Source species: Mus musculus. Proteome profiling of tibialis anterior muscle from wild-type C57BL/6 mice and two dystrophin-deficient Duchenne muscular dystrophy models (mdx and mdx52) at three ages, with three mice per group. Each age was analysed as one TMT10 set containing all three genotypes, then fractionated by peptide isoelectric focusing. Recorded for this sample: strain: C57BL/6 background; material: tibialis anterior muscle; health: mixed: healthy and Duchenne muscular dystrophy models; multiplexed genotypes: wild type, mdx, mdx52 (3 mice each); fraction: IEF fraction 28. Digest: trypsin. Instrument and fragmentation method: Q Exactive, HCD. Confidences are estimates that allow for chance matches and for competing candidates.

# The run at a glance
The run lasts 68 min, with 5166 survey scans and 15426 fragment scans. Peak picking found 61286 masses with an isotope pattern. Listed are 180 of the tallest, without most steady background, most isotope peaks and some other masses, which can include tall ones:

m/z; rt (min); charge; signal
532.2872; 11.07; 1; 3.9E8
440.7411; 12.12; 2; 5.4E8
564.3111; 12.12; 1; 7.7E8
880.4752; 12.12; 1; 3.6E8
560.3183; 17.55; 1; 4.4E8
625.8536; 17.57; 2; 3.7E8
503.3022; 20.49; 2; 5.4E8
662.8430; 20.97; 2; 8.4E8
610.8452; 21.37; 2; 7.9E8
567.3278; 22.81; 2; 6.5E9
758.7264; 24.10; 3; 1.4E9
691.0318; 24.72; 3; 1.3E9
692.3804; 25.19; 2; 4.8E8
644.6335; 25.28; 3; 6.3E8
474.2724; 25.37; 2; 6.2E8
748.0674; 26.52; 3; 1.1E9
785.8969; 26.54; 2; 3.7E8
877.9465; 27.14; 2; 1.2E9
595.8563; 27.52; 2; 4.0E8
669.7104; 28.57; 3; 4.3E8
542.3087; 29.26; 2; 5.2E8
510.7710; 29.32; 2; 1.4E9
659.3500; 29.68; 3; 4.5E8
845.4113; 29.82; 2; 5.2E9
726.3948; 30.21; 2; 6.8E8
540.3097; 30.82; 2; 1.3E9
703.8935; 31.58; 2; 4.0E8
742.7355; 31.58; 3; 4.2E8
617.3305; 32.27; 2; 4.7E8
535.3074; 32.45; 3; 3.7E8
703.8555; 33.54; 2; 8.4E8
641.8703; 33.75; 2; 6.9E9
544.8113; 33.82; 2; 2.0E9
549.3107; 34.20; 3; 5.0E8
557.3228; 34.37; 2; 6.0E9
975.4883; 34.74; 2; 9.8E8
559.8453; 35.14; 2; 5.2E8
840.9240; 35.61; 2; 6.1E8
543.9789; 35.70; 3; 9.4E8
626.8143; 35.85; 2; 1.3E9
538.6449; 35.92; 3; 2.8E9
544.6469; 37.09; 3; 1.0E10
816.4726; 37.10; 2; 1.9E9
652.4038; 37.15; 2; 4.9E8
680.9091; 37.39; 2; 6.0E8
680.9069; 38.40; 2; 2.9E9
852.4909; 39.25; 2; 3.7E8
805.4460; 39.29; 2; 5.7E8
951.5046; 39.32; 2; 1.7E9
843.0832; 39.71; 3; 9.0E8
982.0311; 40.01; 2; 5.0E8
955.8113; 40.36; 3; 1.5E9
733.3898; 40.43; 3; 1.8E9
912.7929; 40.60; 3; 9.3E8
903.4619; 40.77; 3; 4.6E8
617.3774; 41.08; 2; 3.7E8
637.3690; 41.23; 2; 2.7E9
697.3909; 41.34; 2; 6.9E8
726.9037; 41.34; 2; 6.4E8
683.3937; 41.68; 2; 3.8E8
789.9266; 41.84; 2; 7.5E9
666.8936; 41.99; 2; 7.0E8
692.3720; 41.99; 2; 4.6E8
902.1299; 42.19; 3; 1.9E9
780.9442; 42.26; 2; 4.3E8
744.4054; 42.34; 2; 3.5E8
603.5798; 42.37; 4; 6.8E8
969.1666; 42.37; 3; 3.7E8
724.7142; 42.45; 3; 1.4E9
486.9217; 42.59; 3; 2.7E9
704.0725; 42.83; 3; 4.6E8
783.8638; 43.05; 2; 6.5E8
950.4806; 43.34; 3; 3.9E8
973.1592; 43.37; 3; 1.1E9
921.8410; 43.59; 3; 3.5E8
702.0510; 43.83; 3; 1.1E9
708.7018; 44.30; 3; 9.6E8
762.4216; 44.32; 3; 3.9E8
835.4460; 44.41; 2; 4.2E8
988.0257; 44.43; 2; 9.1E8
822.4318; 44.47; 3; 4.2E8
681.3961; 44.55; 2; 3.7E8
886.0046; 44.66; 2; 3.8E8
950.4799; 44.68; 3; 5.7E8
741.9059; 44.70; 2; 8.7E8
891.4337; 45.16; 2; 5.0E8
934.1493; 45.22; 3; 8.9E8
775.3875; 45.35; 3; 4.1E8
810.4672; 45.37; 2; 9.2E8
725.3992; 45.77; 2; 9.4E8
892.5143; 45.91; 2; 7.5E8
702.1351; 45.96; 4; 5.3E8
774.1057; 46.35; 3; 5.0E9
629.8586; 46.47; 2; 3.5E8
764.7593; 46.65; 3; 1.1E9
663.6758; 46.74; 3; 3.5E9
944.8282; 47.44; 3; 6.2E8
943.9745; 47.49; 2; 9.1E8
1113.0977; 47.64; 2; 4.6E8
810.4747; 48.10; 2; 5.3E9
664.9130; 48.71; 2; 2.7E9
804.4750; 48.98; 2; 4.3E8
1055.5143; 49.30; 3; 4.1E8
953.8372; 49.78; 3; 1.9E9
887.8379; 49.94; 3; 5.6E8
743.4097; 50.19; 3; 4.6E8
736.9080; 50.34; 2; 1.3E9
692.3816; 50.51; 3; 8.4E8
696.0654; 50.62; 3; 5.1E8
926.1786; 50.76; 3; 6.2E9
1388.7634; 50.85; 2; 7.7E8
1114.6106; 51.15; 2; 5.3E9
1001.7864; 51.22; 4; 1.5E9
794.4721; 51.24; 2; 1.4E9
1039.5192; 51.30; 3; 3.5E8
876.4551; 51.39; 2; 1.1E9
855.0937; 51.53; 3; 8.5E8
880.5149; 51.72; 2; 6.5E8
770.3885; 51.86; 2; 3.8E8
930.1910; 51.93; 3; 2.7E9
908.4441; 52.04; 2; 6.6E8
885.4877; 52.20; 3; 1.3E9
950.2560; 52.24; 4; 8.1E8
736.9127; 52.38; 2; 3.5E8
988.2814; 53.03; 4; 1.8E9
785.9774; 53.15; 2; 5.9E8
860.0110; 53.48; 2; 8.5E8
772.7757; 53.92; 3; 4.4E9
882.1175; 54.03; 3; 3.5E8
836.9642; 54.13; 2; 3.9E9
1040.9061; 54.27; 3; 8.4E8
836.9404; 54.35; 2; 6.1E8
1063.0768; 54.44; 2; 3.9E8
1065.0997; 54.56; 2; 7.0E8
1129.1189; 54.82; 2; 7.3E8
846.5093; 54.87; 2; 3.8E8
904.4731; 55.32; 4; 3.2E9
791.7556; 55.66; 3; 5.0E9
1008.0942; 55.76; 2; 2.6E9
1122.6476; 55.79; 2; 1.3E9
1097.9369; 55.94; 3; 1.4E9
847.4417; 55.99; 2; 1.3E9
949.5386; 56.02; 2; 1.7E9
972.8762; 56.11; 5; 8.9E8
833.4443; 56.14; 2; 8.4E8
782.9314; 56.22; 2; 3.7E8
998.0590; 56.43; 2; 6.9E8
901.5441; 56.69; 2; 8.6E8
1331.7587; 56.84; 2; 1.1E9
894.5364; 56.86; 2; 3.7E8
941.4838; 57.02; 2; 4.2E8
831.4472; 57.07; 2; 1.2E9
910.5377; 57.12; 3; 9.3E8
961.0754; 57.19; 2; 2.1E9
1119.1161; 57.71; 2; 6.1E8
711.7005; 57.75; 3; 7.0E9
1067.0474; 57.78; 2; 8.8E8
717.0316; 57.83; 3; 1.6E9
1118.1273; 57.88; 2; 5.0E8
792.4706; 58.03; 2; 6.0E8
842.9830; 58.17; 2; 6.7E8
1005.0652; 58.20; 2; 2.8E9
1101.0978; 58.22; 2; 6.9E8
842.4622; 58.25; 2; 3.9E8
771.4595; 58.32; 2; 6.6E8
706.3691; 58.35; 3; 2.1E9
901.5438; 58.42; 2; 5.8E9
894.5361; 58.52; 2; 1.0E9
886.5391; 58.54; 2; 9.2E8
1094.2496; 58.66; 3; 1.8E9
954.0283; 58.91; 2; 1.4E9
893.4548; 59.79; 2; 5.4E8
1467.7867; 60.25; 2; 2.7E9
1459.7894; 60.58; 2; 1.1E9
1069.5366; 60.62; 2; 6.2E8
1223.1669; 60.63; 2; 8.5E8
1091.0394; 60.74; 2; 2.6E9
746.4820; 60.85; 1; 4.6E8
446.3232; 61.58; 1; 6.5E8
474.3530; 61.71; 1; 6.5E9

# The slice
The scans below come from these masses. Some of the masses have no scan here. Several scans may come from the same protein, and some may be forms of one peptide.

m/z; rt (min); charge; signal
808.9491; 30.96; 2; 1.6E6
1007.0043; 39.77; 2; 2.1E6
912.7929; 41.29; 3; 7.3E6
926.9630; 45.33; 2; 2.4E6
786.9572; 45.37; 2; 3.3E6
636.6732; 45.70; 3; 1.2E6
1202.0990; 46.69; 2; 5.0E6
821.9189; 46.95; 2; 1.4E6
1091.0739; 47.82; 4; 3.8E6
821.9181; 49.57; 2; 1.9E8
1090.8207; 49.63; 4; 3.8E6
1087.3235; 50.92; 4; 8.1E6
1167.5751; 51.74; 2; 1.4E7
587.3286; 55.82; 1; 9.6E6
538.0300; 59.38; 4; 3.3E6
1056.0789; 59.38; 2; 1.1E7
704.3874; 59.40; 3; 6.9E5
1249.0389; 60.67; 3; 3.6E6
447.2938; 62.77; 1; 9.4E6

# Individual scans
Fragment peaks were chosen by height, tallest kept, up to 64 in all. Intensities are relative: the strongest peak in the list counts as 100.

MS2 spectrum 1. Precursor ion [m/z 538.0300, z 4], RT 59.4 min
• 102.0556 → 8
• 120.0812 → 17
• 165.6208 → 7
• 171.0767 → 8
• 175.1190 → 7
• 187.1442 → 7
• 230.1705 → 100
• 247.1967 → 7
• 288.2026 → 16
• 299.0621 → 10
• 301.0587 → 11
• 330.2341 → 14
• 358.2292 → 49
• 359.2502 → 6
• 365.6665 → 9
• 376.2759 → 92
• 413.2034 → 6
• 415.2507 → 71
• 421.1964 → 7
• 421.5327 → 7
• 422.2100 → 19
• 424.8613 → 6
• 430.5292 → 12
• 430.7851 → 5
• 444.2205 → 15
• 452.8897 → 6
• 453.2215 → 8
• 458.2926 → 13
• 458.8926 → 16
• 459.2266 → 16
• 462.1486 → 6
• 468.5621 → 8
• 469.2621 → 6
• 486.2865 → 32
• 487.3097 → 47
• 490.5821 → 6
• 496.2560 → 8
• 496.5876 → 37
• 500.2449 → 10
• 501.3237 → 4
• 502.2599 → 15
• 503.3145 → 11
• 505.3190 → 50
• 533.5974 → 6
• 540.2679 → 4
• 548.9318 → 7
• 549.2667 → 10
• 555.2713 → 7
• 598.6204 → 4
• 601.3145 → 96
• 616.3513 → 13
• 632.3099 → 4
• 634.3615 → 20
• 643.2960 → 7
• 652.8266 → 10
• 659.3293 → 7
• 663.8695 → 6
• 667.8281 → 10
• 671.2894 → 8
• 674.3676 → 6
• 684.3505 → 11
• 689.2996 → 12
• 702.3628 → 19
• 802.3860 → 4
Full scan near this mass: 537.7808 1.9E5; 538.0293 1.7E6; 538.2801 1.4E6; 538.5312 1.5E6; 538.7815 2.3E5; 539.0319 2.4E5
Proposed sequence: [TMT6plex]-QGADTLAFMSLLEEK[TMT6plex] plus a calcium ion in place of two protons (+37.947 Da), site not determined
Estimated confidence: 0.90
Source protein: Metaxin-1 (Mtx1, P47802)
Fragment matches: 102.06 [imm(E)]; 120.08 [imm(F)]; 230.17 [cleaved tag]; 330.23 [a1+]; 358.23 [b1+]; 359.25 [y1-NH3+]; 376.28 [y1+]; 415.25 [b2+]; 458.29 [a3+]; 469.26 [b3-NH3+]; 486.29 [b3+]; 487.31 [y2-H2O+]; 505.32 [y2+]; 601.31 [b4+]; 632.31 [y8++]; 667.83 [y9++]; 674.37 [a5+]; 684.35 [b5-H2O+]; 702.36 [b5+]

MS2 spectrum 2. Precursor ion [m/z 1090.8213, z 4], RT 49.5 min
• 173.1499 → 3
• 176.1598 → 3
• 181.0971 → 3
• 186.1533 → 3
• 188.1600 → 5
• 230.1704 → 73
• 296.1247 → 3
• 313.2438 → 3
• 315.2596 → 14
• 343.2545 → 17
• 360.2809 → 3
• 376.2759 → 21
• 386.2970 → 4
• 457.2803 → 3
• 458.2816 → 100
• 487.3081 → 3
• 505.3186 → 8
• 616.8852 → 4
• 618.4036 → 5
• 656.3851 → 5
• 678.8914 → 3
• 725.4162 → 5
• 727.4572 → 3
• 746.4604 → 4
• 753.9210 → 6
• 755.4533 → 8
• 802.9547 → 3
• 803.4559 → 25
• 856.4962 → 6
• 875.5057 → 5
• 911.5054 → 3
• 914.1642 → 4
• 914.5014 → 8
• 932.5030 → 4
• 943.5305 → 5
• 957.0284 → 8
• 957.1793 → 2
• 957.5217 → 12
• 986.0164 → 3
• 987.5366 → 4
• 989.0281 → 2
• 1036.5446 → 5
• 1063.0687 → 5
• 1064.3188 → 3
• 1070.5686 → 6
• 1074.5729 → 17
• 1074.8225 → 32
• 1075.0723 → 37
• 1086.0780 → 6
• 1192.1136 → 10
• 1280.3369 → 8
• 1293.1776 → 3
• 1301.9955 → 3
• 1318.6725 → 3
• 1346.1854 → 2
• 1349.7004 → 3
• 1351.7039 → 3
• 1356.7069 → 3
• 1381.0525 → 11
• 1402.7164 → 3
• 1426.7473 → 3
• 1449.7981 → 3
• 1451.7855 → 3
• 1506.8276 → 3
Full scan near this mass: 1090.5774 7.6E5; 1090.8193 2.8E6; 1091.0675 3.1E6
Proposed sequence: [TMT6plex]-IDPTVTMM[Oxidation]QVEEK[TMT6plex]PDVTYSDVGGC[Carbamidomethyl]K[TMT6plex]EQIEK[TMT6plex] picked at isotope +1
Estimated confidence: 0.90
Next best: [TMT6plex]-IDPTVTM[Oxidation]MQVEEK[TMT6plex]PDVTYSDVGGC[Carbamidomethyl]K[TMT6plex]EQIEK[TMT6plex] picked at isotope +1 (confidence 0.05)
The doubt is over which residue is modified.
Source protein: 26S proteasome regulatory subunit 7 (Psmc2, P46471)
Fragment matches, assuming the first: 230.17 [cleaved tag]; 315.26 [a1+]; 343.25 [b1+]; 376.28 [y1+]; 458.28 [b2+]; 487.31 [y2-H2O+]; 505.32 [y2+]; 616.89 [y6++]; 618.40 [y3+]; 656.39 [b4+]; 725.42 [y8++]; 727.46 [a5+]; 746.46 [y4+]; 753.92 [y9++]; 755.45 [b5+]; 803.46 [y10++]; 856.50 [b6+]; 875.51 [y5+]; 914.16 [y18+++]; 914.50 [y18+++ isotope]; 957.18 [y19+++]; 957.52 [y19+++ isotope]; 986.02 [y13++]; 987.54 [b7+]; 989.03 [b13++]; 1036.54 [y14++]; 1070.57 [b8-CH4SO+]; 1074.57 [prec-CH4SO++++]; 1074.82 [prec-CH4SO++++ isotope]; 1075.07 [prec-CH4SO++++ 2nd isotope]; 1086.08 [y15++]; 1192.11 [y17++]; 1426.75 [y19-NH3++]; 1506.83 [y9+]

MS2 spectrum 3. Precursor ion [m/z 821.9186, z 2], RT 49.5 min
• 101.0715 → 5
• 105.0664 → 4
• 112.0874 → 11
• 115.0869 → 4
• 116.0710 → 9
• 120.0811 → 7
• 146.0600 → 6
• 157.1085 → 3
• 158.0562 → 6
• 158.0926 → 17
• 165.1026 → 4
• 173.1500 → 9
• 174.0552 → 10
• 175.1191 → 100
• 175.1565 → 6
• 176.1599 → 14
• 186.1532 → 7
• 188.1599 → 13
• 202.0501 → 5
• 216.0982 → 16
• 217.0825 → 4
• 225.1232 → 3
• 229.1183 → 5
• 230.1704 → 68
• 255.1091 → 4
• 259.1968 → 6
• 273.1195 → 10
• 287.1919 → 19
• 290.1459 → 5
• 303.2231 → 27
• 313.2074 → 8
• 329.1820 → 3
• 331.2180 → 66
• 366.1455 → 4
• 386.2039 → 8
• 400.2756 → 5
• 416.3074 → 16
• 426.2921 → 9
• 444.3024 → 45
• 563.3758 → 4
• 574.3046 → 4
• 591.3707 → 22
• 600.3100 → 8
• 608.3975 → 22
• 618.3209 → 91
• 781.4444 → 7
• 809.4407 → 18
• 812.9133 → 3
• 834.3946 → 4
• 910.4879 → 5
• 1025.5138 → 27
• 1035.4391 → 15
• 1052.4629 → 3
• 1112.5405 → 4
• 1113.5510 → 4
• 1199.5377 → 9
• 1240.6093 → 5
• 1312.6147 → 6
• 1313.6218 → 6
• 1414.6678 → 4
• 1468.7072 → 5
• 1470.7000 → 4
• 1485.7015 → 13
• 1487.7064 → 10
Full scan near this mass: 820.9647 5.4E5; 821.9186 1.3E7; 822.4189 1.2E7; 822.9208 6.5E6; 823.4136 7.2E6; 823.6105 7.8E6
Proposed sequence: [TMT6plex]-TIFW[Dioxidation]TDSQLDR
Estimated confidence: 0.90
Source protein: Nidogen-1 (Nid1, P10493)
Fragment matches: 101.07 [imm(Q)]; 112.09 [imm(R-NH3)]; 120.08 [imm(F)]; 157.11 [y1-H2O+]; 158.09 [y1-NH3+]; 175.12 [y1+]; 216.10 [internal-SQ]; 217.08 [internal-TD]; 229.12 [internal-LD]; 230.17 [cleaved tag]; 273.12 [y2-NH3+]; 290.15 [y2+]; 303.22 [a1+]; 329.18 [internal-SQL]; 331.22 [b1+]; 366.15 [internal-FW[Dioxidation]]; 386.20 [y3-NH3+]; 416.31 [a2+]; 426.29 [b2-H2O+]; 444.30 [b2+]; 563.38 [a3+]; 591.37 [b3+]; 600.31 [y5-H2O+]; 618.32 [y5+]; 781.44 [a4+]; 809.44 [b4+]; 812.91 [prec-H2O++]; 834.39 [y7+]; 910.49 [b5+]; 1025.51 [b6+]; 1035.44 [y8-NH3+]; 1052.46 [y8+]; 1112.54 [b7+]; 1113.55 [b7+ isotope]; 1199.54 [y9+]; 1240.61 [b8+]; 1312.61 [y10+]; 1313.62 [y10+ isotope]; 1468.71 [b10+]

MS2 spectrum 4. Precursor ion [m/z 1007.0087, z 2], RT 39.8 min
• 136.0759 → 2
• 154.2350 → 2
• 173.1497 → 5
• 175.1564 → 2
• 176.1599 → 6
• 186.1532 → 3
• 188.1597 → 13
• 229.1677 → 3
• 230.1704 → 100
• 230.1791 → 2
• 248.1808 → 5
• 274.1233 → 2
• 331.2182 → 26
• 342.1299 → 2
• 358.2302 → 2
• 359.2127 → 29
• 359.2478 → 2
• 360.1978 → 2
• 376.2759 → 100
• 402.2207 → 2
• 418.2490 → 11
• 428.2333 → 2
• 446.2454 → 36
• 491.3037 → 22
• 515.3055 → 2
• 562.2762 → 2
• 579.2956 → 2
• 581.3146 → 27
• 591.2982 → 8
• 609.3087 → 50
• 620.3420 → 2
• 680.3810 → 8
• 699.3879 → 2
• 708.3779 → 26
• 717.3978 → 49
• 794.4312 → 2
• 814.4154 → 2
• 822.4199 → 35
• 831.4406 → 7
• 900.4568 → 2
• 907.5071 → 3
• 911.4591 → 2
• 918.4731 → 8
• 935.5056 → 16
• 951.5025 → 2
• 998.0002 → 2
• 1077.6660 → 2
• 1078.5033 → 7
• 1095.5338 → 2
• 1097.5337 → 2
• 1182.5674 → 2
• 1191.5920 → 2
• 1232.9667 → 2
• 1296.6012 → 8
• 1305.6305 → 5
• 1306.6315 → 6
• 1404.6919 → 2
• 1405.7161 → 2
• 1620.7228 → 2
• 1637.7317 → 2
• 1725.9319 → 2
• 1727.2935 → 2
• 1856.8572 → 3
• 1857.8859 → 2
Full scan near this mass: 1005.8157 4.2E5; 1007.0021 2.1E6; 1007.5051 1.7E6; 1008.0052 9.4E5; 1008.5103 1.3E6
Proposed sequence: [TMT6plex]-ESYVNLC[Carbamidomethyl]SNPEDK[TMT6plex]
Estimated confidence: 0.99
Source protein: Cullin-5 (Cul5, Q9D5V5)
Fragment matches: 136.08 [imm(Y)]; 230.17 [cleaved tag]; 274.12 [internal-LC[Carbamidomethyl]]; 331.22 [a1+]; 342.13 [internal-PED]; 359.21 [b1+]; 359.25 [y1-NH3+]; 376.28 [y1+]; 418.25 [a2+]; 428.23 [b2-H2O+]; 446.25 [b2+]; 491.30 [y2+]; 581.31 [a3+]; 591.30 [b3-H2O+]; 609.31 [b3+]; 620.34 [y3+]; 680.38 [a4+]; 699.39 [y4-H2O+]; 708.38 [b4+]; 717.40 [y4+]; 814.42 [y5-NH3+]; 822.42 [b5+]; 831.44 [y5+]; 900.46 [y6-H2O+]; 907.51 [a6+]; 918.47 [y6+]; 935.51 [b6+]; 998.00 [prec-H2O++]; 1078.50 [y7+]; 1095.53 [b7+]; 1182.57 [b8+]; 1191.59 [y8+]; 1296.60 [b9+]; 1305.63 [y9+]; 1306.63 [y9+ isotope]; 1404.69 [y10+]; 1637.73 [b12+]

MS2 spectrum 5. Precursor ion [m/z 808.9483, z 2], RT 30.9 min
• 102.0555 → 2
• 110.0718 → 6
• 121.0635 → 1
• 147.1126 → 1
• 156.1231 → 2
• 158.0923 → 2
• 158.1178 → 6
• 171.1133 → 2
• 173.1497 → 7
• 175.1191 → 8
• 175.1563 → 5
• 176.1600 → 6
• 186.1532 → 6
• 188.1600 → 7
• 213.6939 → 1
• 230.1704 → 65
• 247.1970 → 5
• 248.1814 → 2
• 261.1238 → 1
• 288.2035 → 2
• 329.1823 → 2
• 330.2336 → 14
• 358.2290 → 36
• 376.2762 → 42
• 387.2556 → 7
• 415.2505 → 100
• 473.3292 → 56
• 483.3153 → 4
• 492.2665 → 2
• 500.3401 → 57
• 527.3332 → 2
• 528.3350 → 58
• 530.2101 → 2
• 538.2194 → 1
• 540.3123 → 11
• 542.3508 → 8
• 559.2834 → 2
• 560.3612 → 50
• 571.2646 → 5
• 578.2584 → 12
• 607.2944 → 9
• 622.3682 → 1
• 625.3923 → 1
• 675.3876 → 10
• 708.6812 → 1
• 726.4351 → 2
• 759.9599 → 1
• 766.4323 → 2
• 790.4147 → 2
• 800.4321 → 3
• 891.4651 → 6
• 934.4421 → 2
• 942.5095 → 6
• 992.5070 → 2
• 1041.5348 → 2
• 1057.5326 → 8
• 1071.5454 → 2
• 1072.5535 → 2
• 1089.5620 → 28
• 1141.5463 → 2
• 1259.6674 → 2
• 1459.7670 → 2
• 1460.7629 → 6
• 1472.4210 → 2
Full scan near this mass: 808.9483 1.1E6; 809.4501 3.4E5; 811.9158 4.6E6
Proposed sequence: [TMT6plex]-QGIPTTDDSPK[TMT6plex]
Estimated confidence: 0.99
Source protein: Alanine--tRNA ligase, mitochondrial (Aars2, Q14CH7)
Fragment matches: 171.11 [internal-GI]; 230.17 [cleaved tag]; 330.23 [a1+]; 358.23 [b1+]; 376.28 [y1+]; 387.26 [a2+]; 415.25 [b2+]; 473.33 [y2+]; 500.34 [a3+]; 528.34 [b3+]; 530.21 [internal-PTTDD]; 542.35 [y3-H2O+]; 560.36 [y3+]; 625.39 [b4+]; 675.39 [y4+]; 726.44 [b5+]; 790.41 [y5+]; 800.43 [prec-NH3++]; 891.47 [y6+]; 942.51 [b7+]; 992.51 [y7+]; 1057.53 [b8+]; 1071.55 [y8-H2O+]; 1089.56 [y8+]; 1259.67 [y10+]

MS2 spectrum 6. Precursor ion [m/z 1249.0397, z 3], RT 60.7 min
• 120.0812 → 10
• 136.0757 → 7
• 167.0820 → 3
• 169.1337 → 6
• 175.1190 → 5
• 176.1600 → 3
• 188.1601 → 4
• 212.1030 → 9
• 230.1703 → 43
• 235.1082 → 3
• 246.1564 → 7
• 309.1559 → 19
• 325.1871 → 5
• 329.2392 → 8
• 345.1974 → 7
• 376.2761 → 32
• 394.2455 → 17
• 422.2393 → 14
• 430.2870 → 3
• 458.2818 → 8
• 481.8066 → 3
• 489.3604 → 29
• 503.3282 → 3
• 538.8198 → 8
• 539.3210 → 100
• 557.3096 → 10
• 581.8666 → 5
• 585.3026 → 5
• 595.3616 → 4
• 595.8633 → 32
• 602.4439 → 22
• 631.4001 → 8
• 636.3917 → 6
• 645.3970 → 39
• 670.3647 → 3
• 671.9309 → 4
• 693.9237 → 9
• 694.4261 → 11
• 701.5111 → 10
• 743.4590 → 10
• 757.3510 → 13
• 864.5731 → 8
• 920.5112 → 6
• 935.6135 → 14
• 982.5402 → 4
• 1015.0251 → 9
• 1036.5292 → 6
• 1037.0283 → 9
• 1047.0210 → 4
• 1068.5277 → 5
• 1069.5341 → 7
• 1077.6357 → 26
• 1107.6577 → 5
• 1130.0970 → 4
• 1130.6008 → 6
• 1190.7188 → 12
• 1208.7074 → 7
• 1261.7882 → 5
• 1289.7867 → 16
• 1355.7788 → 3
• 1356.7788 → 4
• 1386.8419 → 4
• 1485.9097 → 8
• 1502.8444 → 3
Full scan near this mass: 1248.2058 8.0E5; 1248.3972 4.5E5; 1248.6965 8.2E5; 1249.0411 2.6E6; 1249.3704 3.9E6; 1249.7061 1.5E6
Proposed sequence: [TMT6plex]-VEK[TMT6plex]FDLVPVPPNLYGDFFTGDAYVILK[TMT6plex] picked at isotope +1
Estimated confidence: 0.98
Source protein: Gelsolin (Gsn, P13020)
Fragment matches: 120.08 [imm(F)]; 136.08 [imm(Y)]; 212.10 [internal-PN]; 230.17 [cleaved tag]; 235.11 [internal-AY]; 309.16 [internal-PPN]; 325.19 [internal-PNL]; 329.24 [b1+]; 376.28 [y1+]; 422.24 [internal-PPNL]; 430.29 [a2+]; 458.28 [b2+]; 481.81 [b4++]; 489.36 [y2+]; 539.32 [b5++]; 585.30 [internal-PPNLY]; 595.86 [b6++]; 602.44 [y3+]; 636.39 [b7-H2O++]; 645.40 [b7++]; 693.92 [b8++]; 694.43 [b8++ isotope]; 701.51 [y4+]; 743.46 [b9++]; 864.57 [y5+]; 935.61 [y6+]; 1077.64 [b5+]; 1107.66 [y8+]; 1130.10 [y18++]; 1130.60 [y18++ isotope]; 1190.72 [b6+]; 1208.71 [y9+]; 1261.79 [a7+]; 1289.79 [b7+]; 1355.78 [y10+]; 1356.78 [y10+ isotope]; 1386.84 [b8+]; 1485.91 [b9+]; 1502.84 [y11+]

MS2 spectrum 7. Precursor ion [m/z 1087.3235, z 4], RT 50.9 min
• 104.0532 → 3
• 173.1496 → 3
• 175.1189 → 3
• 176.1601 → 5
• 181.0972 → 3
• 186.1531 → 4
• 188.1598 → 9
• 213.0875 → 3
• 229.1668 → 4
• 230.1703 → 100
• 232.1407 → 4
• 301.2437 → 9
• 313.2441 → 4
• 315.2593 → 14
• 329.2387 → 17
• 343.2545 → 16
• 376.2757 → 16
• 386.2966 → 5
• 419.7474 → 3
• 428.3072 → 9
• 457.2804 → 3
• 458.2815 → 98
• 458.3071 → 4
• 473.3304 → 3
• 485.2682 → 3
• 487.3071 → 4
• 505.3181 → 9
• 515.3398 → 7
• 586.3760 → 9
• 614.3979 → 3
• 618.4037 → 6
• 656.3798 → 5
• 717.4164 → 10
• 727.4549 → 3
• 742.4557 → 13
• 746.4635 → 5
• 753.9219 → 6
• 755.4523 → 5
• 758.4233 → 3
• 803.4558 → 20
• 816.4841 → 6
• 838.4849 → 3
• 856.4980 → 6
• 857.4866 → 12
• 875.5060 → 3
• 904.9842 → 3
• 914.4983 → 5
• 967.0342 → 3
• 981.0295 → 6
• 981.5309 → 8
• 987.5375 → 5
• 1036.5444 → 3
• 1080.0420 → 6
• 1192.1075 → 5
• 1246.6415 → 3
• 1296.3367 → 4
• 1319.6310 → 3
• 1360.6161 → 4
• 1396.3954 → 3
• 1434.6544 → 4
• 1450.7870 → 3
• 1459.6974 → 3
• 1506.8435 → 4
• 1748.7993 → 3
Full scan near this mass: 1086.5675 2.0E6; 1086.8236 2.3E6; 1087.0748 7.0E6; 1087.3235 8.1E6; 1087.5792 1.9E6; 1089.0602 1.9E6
Proposed sequence: [TMT6plex]-IDPTVTMMQVEEK[TMT6plex]PDVTYSDVGGC[Carbamidomethyl]K[TMT6plex]EQIEK[TMT6plex] picked at isotope +3
Estimated confidence: 0.99
Source protein: 26S proteasome regulatory subunit 7 (Psmc2, P46471)
Fragment matches: 104.05 [imm(M)]; 213.09 [internal-DP]; 230.17 [cleaved tag]; 315.26 [a1+]; 343.25 [b1+]; 376.28 [y1+]; 458.28 [b2+]; 487.31 [y2-H2O+]; 505.32 [y2+]; 618.40 [y3+]; 656.38 [b4+]; 727.45 [a5+]; 746.46 [y4+]; 753.92 [y9++]; 755.45 [b5+]; 803.46 [y10++]; 838.48 [b6-H2O+]; 856.50 [b6+]; 857.49 [y5-H2O+]; 875.51 [y5+]; 981.03 [b13++]; 981.53 [b13++ isotope]; 987.54 [b7+]; 1036.54 [y14++]; 1192.11 [y17++]; 1246.64 [b9+]; 1506.84 [y9+]

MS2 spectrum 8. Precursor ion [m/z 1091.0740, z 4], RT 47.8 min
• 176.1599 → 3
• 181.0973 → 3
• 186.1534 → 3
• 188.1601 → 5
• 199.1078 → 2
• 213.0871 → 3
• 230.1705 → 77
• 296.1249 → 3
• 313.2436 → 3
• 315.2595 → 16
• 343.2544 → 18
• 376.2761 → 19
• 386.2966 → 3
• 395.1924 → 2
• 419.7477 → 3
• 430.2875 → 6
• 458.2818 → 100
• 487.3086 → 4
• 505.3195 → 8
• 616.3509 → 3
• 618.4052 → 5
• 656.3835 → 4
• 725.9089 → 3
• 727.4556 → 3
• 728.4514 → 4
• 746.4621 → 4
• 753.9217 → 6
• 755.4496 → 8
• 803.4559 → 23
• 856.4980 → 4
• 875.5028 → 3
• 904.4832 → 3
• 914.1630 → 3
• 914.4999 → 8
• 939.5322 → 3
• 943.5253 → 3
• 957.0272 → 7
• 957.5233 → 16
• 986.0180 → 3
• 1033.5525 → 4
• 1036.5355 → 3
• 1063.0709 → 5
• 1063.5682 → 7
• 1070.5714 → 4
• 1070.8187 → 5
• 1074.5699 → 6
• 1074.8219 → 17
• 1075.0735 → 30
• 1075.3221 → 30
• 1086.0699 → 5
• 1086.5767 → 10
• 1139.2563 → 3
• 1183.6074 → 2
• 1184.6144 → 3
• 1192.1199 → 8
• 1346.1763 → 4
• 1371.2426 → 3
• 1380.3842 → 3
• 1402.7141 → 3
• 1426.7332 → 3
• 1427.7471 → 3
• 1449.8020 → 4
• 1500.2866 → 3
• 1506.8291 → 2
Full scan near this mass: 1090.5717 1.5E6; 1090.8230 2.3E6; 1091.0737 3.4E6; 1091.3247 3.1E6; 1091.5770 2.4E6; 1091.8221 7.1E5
Proposed sequence: [TMT6plex]-IDPTVTM[Oxidation]MQVEEK[TMT6plex]PDVTYSDVGGC[Carbamidomethyl]K[TMT6plex]EQIEK[TMT6plex] picked at isotope +2
Estimated confidence: 0.50
Next best: [TMT6plex]-IDPTVTMM[Oxidation]QVEEK[TMT6plex]PDVTYSDVGGC[Carbamidomethyl]K[TMT6plex]EQIEK[TMT6plex] picked at isotope +2 (confidence 0.45)
The doubt is over which residue is modified.
Source protein: 26S proteasome regulatory subunit 7 (Psmc2, P46471)
Fragment matches, assuming the first: 181.10 [internal-PT-H2O]; 199.11 [internal-PT]; 213.09 [internal-DP]; 230.17 [cleaved tag]; 315.26 [a1+]; 343.25 [b1+]; 376.28 [y1+]; 430.29 [a2+]; 458.28 [b2+]; 487.31 [y2-H2O+]; 505.32 [y2+]; 616.35 [internal-EEK[TMT6plex]]; 618.41 [y3+]; 656.38 [b4+]; 727.46 [a5+]; 728.45 [y4-H2O+]; 746.46 [y4+]; 753.92 [y9++]; 755.45 [b5+]; 803.46 [y10++]; 856.50 [b6+]; 875.50 [y5+]; 904.48 [y12++]; 914.16 [y18+++]; 914.50 [y18+++ isotope]; 939.53 [b7-CH4SO+]; 986.02 [y13++]; 1036.54 [y14++]; 1070.57 [b8-CH4SO+]; 1074.57 [prec-CH4SO++++]; 1074.82 [prec-CH4SO++++ isotope]; 1075.07 [prec-CH4SO++++ 2nd isotope]; 1075.32 [prec-CH4SO++++ 3rd isotope]; 1086.07 [y15++]; 1086.58 [y15++ isotope]; 1183.61 [y17-NH3++]; 1192.12 [y17++]; 1449.80 [y8+]; 1506.83 [y9+]

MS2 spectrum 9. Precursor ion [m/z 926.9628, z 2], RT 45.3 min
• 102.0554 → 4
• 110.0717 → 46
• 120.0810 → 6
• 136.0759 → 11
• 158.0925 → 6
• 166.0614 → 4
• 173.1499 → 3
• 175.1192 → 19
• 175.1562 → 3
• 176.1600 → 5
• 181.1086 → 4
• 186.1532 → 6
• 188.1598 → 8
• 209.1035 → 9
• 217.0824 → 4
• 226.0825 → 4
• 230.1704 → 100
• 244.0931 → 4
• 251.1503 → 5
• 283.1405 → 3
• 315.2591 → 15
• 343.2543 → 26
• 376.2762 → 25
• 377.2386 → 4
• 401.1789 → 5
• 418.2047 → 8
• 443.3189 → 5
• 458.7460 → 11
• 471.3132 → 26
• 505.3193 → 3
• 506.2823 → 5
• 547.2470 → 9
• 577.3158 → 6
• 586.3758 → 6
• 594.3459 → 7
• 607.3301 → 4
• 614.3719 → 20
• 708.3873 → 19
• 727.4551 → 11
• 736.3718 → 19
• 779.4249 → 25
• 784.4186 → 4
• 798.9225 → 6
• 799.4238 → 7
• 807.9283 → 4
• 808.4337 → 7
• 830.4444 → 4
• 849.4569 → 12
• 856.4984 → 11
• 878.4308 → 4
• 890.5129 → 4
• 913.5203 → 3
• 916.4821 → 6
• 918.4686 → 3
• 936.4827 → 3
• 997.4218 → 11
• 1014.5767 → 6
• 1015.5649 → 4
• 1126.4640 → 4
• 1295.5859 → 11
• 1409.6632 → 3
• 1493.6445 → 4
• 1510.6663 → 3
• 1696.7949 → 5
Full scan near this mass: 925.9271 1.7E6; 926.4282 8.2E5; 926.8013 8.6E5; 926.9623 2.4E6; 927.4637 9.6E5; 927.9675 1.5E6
Proposed sequence: [TMT6plex]-LQE[Methyl]LEGTYEENER
Estimated confidence: 0.90
Source protein: Laminin subunit beta-2 (Lamb2, Q61292)
Fragment matches: 102.06 [imm(E)]; 136.08 [imm(Y)]; 158.09 [y1-NH3+]; 175.12 [y1+]; 230.17 [cleaved tag]; 315.26 [a1+]; 343.25 [b1+]; 401.18 [y3-NH3+]; 418.20 [y3+]; 443.32 [a2+]; 471.31 [b2+]; 547.25 [y4+]; 586.38 [a3+]; 614.37 [b3+]; 727.46 [b4+]; 856.50 [b5+]; 913.52 [b6+]; 997.42 [y8+]; 1014.58 [b7+]; 1126.46 [y9+]; 1493.64 [y12-NH3+]; 1510.67 [y12+]

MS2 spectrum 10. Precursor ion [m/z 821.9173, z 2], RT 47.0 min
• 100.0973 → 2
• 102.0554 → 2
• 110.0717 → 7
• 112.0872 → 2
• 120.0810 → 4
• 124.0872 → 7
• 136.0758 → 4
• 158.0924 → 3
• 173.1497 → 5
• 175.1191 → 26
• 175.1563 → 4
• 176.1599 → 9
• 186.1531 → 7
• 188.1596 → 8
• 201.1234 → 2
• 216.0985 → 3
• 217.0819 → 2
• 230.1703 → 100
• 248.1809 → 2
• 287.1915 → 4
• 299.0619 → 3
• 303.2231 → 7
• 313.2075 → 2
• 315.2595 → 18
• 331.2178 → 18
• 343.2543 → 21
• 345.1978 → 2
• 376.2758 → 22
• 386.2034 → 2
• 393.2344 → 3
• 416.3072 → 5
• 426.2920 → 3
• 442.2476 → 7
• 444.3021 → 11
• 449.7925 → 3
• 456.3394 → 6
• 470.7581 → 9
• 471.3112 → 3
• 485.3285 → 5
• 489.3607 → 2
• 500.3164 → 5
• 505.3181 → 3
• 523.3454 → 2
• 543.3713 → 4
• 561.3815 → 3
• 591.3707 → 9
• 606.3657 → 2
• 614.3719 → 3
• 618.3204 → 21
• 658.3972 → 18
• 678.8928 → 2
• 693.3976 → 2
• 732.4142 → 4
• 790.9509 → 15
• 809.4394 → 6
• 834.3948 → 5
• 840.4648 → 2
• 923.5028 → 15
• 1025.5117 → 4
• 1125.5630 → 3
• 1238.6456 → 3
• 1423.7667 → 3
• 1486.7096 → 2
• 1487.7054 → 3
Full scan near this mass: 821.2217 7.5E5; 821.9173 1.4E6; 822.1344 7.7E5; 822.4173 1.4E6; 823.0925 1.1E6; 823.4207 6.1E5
Same precursor as scan 3, but 3 min earlier. The peaks in common include that scan's b1+, b2+, b3+, b4+, b6+, y1+, y5+ and y7+.
Proposed sequence: [TMT6plex]-TIFW[Dioxidation]TDSQLDR
Estimated confidence: 0.90
Source protein: Nidogen-1 (Nid1, P10493)
Fragment matches: 112.09 [imm(R-NH3)]; 120.08 [imm(F)]; 158.09 [y1-NH3+]; 175.12 [y1+]; 230.17 [cleaved tag]; 303.22 [a1+]; 331.22 [b1+]; 386.20 [y3-NH3+]; 416.31 [a2+]; 426.29 [b2-H2O+]; 444.30 [b2+]; 591.37 [b3+]; 618.32 [y5+]; 809.44 [b4+]; 834.39 [y7+]; 1025.51 [b6+]

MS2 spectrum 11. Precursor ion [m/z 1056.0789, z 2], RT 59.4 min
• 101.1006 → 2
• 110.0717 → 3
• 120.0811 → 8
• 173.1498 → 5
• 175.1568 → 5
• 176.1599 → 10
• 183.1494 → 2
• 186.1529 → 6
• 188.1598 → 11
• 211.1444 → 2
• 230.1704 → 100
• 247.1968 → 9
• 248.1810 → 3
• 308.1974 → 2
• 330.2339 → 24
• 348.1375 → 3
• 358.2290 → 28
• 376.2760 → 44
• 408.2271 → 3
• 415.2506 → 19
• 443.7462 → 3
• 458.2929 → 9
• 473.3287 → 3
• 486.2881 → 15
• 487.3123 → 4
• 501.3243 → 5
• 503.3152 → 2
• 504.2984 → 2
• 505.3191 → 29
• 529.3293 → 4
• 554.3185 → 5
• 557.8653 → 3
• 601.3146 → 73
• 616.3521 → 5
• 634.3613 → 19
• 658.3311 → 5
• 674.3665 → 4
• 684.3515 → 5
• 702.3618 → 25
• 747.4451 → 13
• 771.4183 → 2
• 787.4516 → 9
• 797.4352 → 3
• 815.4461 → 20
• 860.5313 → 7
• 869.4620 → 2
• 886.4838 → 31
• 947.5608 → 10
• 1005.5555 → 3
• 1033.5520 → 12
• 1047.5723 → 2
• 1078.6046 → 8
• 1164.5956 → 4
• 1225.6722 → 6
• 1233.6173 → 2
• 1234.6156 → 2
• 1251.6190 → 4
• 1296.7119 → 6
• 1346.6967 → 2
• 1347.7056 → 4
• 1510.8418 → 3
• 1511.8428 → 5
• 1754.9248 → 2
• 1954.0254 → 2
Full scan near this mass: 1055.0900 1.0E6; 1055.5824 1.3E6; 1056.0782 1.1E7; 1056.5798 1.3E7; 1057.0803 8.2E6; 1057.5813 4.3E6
Relative to scan 1, this peptide measures about 37.95 Da lighter. Shared peaks include scan 1's b1+, b2+, b3+, b4+, b5+, y1+ and y2+.
Proposed sequence: [TMT6plex]-QGADTLAFMSLLEEK[TMT6plex]
Estimated confidence: 0.99
Source protein: Metaxin-1 (Mtx1, P47802)
Fragment matches: 120.08 [imm(F)]; 230.17 [cleaved tag]; 330.23 [a1+]; 358.23 [b1+]; 376.28 [y1+]; 415.25 [b2+]; 458.29 [a3+]; 486.29 [b3+]; 487.31 [y2-H2O+]; 505.32 [y2+]; 601.31 [b4+]; 616.35 [y3-H2O+]; 634.36 [y3+]; 674.37 [a5+]; 684.35 [b5-H2O+]; 702.36 [b5+]; 747.45 [y4+]; 787.45 [a6+]; 797.44 [b6-H2O+]; 815.45 [b6+]; 860.53 [y5+]; 869.46 [b7-NH3+]; 886.48 [b7+]; 947.56 [y6+]; 1005.56 [a8+]; 1033.55 [b8+]; 1047.57 [prec-NH3++]; 1078.60 [y7+]; 1164.60 [b9+]; 1225.67 [y8+]; 1233.62 [b10-H2O+]; 1234.62 [b10-H2O+ isotope]; 1251.62 [b10+]; 1296.71 [y9+]; 1346.70 [b11-H2O+]; 1510.84 [y11+]; 1511.84 [y11+ isotope]

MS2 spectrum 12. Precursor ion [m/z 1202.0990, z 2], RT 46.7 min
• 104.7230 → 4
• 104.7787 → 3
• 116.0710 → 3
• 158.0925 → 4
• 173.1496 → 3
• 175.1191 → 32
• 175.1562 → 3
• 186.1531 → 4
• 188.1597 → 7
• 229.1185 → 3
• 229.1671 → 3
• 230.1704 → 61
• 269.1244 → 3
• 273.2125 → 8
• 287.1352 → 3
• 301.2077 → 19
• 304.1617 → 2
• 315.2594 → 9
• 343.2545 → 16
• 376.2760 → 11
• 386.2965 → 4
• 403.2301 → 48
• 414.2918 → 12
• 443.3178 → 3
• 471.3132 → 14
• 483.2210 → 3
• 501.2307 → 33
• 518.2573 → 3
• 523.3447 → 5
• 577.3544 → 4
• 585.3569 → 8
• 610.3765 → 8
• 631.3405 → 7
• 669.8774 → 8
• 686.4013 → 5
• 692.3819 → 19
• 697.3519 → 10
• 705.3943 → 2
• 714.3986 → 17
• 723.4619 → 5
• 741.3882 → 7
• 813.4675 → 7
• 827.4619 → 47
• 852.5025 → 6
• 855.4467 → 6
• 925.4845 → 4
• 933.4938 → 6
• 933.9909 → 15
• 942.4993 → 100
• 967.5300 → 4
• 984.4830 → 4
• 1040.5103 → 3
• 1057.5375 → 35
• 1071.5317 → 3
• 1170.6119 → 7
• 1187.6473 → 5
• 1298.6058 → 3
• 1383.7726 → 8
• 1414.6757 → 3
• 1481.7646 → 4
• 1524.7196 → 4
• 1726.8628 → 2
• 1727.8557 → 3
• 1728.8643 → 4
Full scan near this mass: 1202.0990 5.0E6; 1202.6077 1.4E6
Proposed sequence: [TMT6plex]-ALYDYEGQEHDELSFK[TMT6plex] picked at isotope +1
Estimated confidence: 0.99
Source protein: Protein kinase C and casein kinase substrate in neurons protein 2 (Pacsin2, Q9WVE8)
Fragment matches: 230.17 [cleaved tag]; 273.21 [a1+]; 301.21 [b1+]; 376.28 [y1+]; 386.30 [a2+]; 414.29 [b2+]; 523.34 [y2+]; 577.35 [b3+]; 610.38 [y3+]; 692.38 [b4+]; 723.46 [y4+]; 852.50 [y5+]; 855.45 [b5+]; 967.53 [y6+]; 984.48 [b6+]; 1298.61 [b9+]

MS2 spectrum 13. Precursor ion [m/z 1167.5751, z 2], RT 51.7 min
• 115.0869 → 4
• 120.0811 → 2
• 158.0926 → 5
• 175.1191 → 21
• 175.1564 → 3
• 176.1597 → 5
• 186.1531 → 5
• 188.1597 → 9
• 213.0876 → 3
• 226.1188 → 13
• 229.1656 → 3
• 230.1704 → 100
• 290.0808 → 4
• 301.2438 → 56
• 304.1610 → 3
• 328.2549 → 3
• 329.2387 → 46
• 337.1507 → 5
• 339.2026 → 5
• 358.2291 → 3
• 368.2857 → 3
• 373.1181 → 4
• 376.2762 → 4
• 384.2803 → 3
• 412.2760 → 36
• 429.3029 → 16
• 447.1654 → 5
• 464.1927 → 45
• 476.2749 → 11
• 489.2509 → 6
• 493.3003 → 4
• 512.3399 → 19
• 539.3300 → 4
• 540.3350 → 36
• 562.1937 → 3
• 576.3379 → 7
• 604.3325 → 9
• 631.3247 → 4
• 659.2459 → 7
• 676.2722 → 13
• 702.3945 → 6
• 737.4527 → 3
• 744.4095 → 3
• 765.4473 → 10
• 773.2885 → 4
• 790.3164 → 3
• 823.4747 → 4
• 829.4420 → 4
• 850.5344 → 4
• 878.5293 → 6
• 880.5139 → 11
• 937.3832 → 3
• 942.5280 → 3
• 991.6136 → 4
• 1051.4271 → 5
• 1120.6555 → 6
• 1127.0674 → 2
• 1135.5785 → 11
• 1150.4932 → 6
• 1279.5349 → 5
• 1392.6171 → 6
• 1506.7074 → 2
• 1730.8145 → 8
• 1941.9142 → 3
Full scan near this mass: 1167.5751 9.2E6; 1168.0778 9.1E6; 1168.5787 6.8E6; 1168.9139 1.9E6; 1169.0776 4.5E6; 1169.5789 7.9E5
Proposed sequence: [TMT6plex]-VM[Oxidation]QPQILEVNFNPDC[Carbamidomethyl]ER
Estimated confidence: 0.99
Source protein: Tubulin--tyrosine ligase-like protein 12 (Ttll12, Q3UDE2)
Fragment matches: 120.08 [imm(F)]; 158.09 [y1-NH3+]; 175.12 [y1+]; 213.09 [internal-PD]; 226.12 [internal-QP]; 230.17 [cleaved tag]; 290.08 [internal-C[Carbamidomethyl]E]; 301.24 [a1+]; 304.16 [y2+]; 329.24 [b1+]; 339.20 [internal-PQI]; 373.12 [internal-PDC[Carbamidomethyl]]; 412.28 [b2-CH4SO+]; 447.17 [y3-NH3+]; 464.19 [y3+]; 476.27 [b2+]; 540.34 [b3-CH4SO+]; 562.19 [y4-NH3+]; 576.34 [a3+]; 604.33 [b3+]; 659.25 [y5-NH3+]; 676.27 [y5+]; 765.45 [b5-CH4SO+]; 773.29 [y6-NH3+]; 790.32 [y6+]; 829.44 [b5+]; 878.53 [b6-CH4SO+]; 937.38 [y7+]; 942.53 [b6+]; 991.61 [b7-CH4SO+]; 1051.43 [y8+]; 1120.66 [b8-CH4SO+]; 1135.58 [prec-CH4SO++]; 1150.49 [y9+]; 1279.53 [y10+]; 1392.62 [y11+]; 1730.81 [y14+]; 1941.91 [y16-CH4SO+]

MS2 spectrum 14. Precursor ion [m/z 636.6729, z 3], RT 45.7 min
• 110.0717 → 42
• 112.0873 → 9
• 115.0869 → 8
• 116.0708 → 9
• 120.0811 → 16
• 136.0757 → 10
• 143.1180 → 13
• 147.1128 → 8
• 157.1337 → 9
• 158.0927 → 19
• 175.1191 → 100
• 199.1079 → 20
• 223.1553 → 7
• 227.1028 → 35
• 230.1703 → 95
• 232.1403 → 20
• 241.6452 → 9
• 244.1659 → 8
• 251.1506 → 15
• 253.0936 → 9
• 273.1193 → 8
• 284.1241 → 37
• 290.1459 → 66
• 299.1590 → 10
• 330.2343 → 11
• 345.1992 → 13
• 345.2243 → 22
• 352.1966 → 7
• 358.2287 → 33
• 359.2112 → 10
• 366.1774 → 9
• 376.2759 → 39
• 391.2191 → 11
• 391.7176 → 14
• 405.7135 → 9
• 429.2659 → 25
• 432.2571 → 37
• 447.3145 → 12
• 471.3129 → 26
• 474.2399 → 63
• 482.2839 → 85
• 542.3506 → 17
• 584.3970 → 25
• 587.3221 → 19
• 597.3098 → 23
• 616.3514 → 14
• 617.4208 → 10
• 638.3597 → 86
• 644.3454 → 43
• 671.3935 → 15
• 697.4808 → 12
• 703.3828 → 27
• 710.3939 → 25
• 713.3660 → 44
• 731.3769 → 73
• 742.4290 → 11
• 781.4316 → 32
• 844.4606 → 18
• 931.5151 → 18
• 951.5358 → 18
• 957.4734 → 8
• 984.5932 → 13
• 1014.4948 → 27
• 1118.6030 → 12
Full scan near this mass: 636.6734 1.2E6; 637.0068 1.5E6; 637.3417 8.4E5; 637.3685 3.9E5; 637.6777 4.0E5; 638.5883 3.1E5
Proposed sequence: [TMT6plex]-Q[Deamidated]DLGSPEGIALDHLGR
Estimated confidence: 0.95
Source protein: Nidogen-1 (Nid1, P10493)
Fragment matches: 110.07 [imm(H)]; 112.09 [imm(R-NH3)]; 158.09 [y1-NH3+]; 175.12 [y1+]; 199.11 [internal-PE-CO]; 223.16 [internal-HL-CO]; 227.10 [internal-PE]; 230.17 [cleaved tag]; 232.14 [y2+]; 241.65 [y4++]; 251.15 [internal-HL]; 253.09 [internal-DH]; 284.12 [internal-PEG]; 299.16 [y5++]; 345.22 [y3+]; 359.21 [b1+]; 366.18 [internal-LDH]; 391.22 [y7++]; 474.24 [b2+]; 482.28 [y4+]; 587.32 [b3+]; 597.31 [y5+]; 616.35 [a4+]; 644.35 [b4+]; 703.38 [a5+]; 710.39 [y6+]; 713.37 [b5-H2O+]; 731.38 [b5+]; 781.43 [y7+]; 951.54 [y9+]; 957.47 [b7+]; 1014.49 [b8+]

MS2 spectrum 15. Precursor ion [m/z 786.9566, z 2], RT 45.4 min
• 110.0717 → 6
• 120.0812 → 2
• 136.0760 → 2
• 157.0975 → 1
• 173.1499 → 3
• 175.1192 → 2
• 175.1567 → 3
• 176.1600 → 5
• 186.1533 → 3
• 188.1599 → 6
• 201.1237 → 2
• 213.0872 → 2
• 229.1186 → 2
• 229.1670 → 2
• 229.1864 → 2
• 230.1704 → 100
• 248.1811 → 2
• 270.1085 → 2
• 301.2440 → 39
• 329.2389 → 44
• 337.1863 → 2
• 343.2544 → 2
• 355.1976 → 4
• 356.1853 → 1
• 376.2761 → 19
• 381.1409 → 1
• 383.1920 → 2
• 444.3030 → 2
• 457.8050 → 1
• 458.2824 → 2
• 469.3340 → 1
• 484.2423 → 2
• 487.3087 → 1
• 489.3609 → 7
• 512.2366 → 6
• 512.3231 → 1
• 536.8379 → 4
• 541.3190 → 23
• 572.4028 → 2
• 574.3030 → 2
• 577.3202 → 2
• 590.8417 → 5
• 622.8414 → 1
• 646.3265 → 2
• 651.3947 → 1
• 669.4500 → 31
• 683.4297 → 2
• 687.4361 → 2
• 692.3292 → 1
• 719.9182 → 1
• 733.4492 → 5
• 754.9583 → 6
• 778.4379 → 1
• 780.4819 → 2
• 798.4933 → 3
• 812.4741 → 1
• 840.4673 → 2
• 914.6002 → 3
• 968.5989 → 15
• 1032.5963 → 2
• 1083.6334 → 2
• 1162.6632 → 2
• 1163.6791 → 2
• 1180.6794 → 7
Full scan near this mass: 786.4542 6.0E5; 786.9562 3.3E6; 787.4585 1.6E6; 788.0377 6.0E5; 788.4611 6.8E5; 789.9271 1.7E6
Proposed sequence: [TMT6plex]-VPN[Deamidated]GIEPM[Oxidation]LK[TMT6plex]
Estimated confidence: 0.90
Source protein: Cullin-5 (Cul5, Q9D5V5)
Fragment matches: 230.17 [cleaved tag]; 270.11 [internal-PN[Deamidated]G]; 301.24 [a1+]; 329.24 [b1+]; 376.28 [y1+]; 383.19 [internal-PN[Deamidated]GI]; 489.36 [y2+]; 512.24 [internal-PN[Deamidated]GIE]; 541.32 [b3+]; 590.84 [y9-CH4SO++]; 622.84 [y9++]; 669.45 [y4-CH4SO+]; 733.45 [y4+]; 754.96 [prec-CH4SO++]; 778.44 [prec-NH3++]; 798.49 [y5-CH4SO+]; 812.47 [a6+]; 840.47 [b6+]; 968.60 [y7-CH4SO+]; 1032.60 [y7+]; 1180.68 [y9-CH4SO+]

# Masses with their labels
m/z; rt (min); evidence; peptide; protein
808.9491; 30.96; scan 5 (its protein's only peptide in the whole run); [TMT6plex]-QGIPTTDDSPK[TMT6plex]; Aars2 (rests on one peptide)
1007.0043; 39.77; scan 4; [TMT6plex]-ESYVNLC[Carbamidomethyl]SNPEDK[TMT6plex]; Cul5
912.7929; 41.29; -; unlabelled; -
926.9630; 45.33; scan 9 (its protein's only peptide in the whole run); [TMT6plex]-LQE[Methyl]LEGTYEENER; Lamb2 (rests on one peptide)
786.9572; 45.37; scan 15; [TMT6plex]-VPN[Deamidated]GIEPM[Oxidation]LK[TMT6plex]; Cul5
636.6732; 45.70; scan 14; [TMT6plex]-Q[Deamidated]DLGSPEGIALDHLGR; Nid1
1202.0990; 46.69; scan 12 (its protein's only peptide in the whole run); [TMT6plex]-ALYDYEGQEHDELSFK[TMT6plex] picked at isotope +1; Pacsin2 (rests on one peptide)
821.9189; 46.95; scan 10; [TMT6plex]-TIFW[Dioxidation]TDSQLDR; Nid1
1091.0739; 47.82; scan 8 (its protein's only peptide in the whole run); [TMT6plex]-IDPTVTM[Oxidation]MQVEEK[TMT6plex]PDVTYSDVGGC[Carbamidomethyl]K[TMT6plex]EQIEK[TMT6plex] picked at isotope +2 (site uncertain); Psmc2 (rests on one peptide)
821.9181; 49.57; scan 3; [TMT6plex]-TIFW[Dioxidation]TDSQLDR; Nid1
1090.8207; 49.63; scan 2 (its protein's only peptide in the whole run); [TMT6plex]-IDPTVTMM[Oxidation]QVEEK[TMT6plex]PDVTYSDVGGC[Carbamidomethyl]K[TMT6plex]EQIEK[TMT6plex] picked at isotope +1 (site uncertain); Psmc2 (rests on one peptide)
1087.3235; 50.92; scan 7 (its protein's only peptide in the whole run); [TMT6plex]-IDPTVTMMQVEEK[TMT6plex]PDVTYSDVGGC[Carbamidomethyl]K[TMT6plex]EQIEK[TMT6plex] picked at isotope +3; Psmc2 (rests on one peptide)
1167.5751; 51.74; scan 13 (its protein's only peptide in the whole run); [TMT6plex]-VM[Oxidation]QPQILEVNFNPDC[Carbamidomethyl]ER; Ttll12 (rests on one peptide)
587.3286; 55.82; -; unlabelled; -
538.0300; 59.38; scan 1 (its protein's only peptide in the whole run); [TMT6plex]-QGADTLAFMSLLEEK[TMT6plex], carrying a calcium ion in place of two protons (+37.947 Da) at an undetermined site; Mtx1 (rests on one peptide)
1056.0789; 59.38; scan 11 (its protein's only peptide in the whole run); [TMT6plex]-QGADTLAFMSLLEEK[TMT6plex]; Mtx1 (rests on one peptide)
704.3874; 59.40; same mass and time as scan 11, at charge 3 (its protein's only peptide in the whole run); [TMT6plex]-QGADTLAFMSLLEEK[TMT6plex]; Mtx1 (rests on one peptide)
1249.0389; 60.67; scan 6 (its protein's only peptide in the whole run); [TMT6plex]-VEK[TMT6plex]FDLVPVPPNLYGDFFTGDAYVILK[TMT6plex] picked at isotope +1; Gsn (rests on one peptide)
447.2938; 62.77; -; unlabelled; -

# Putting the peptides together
- Scans 3, 10 and 14: 2 peptides of Nidogen-1 (Nid1, P10493). These scans cover residues 1016-1042 of its 1245 residues.
- Scans 4 and 15: 2 peptides of Cullin-5 (Cul5, Q9D5V5). These scans cover residues 182-194 and 303-312 of its 780 residues.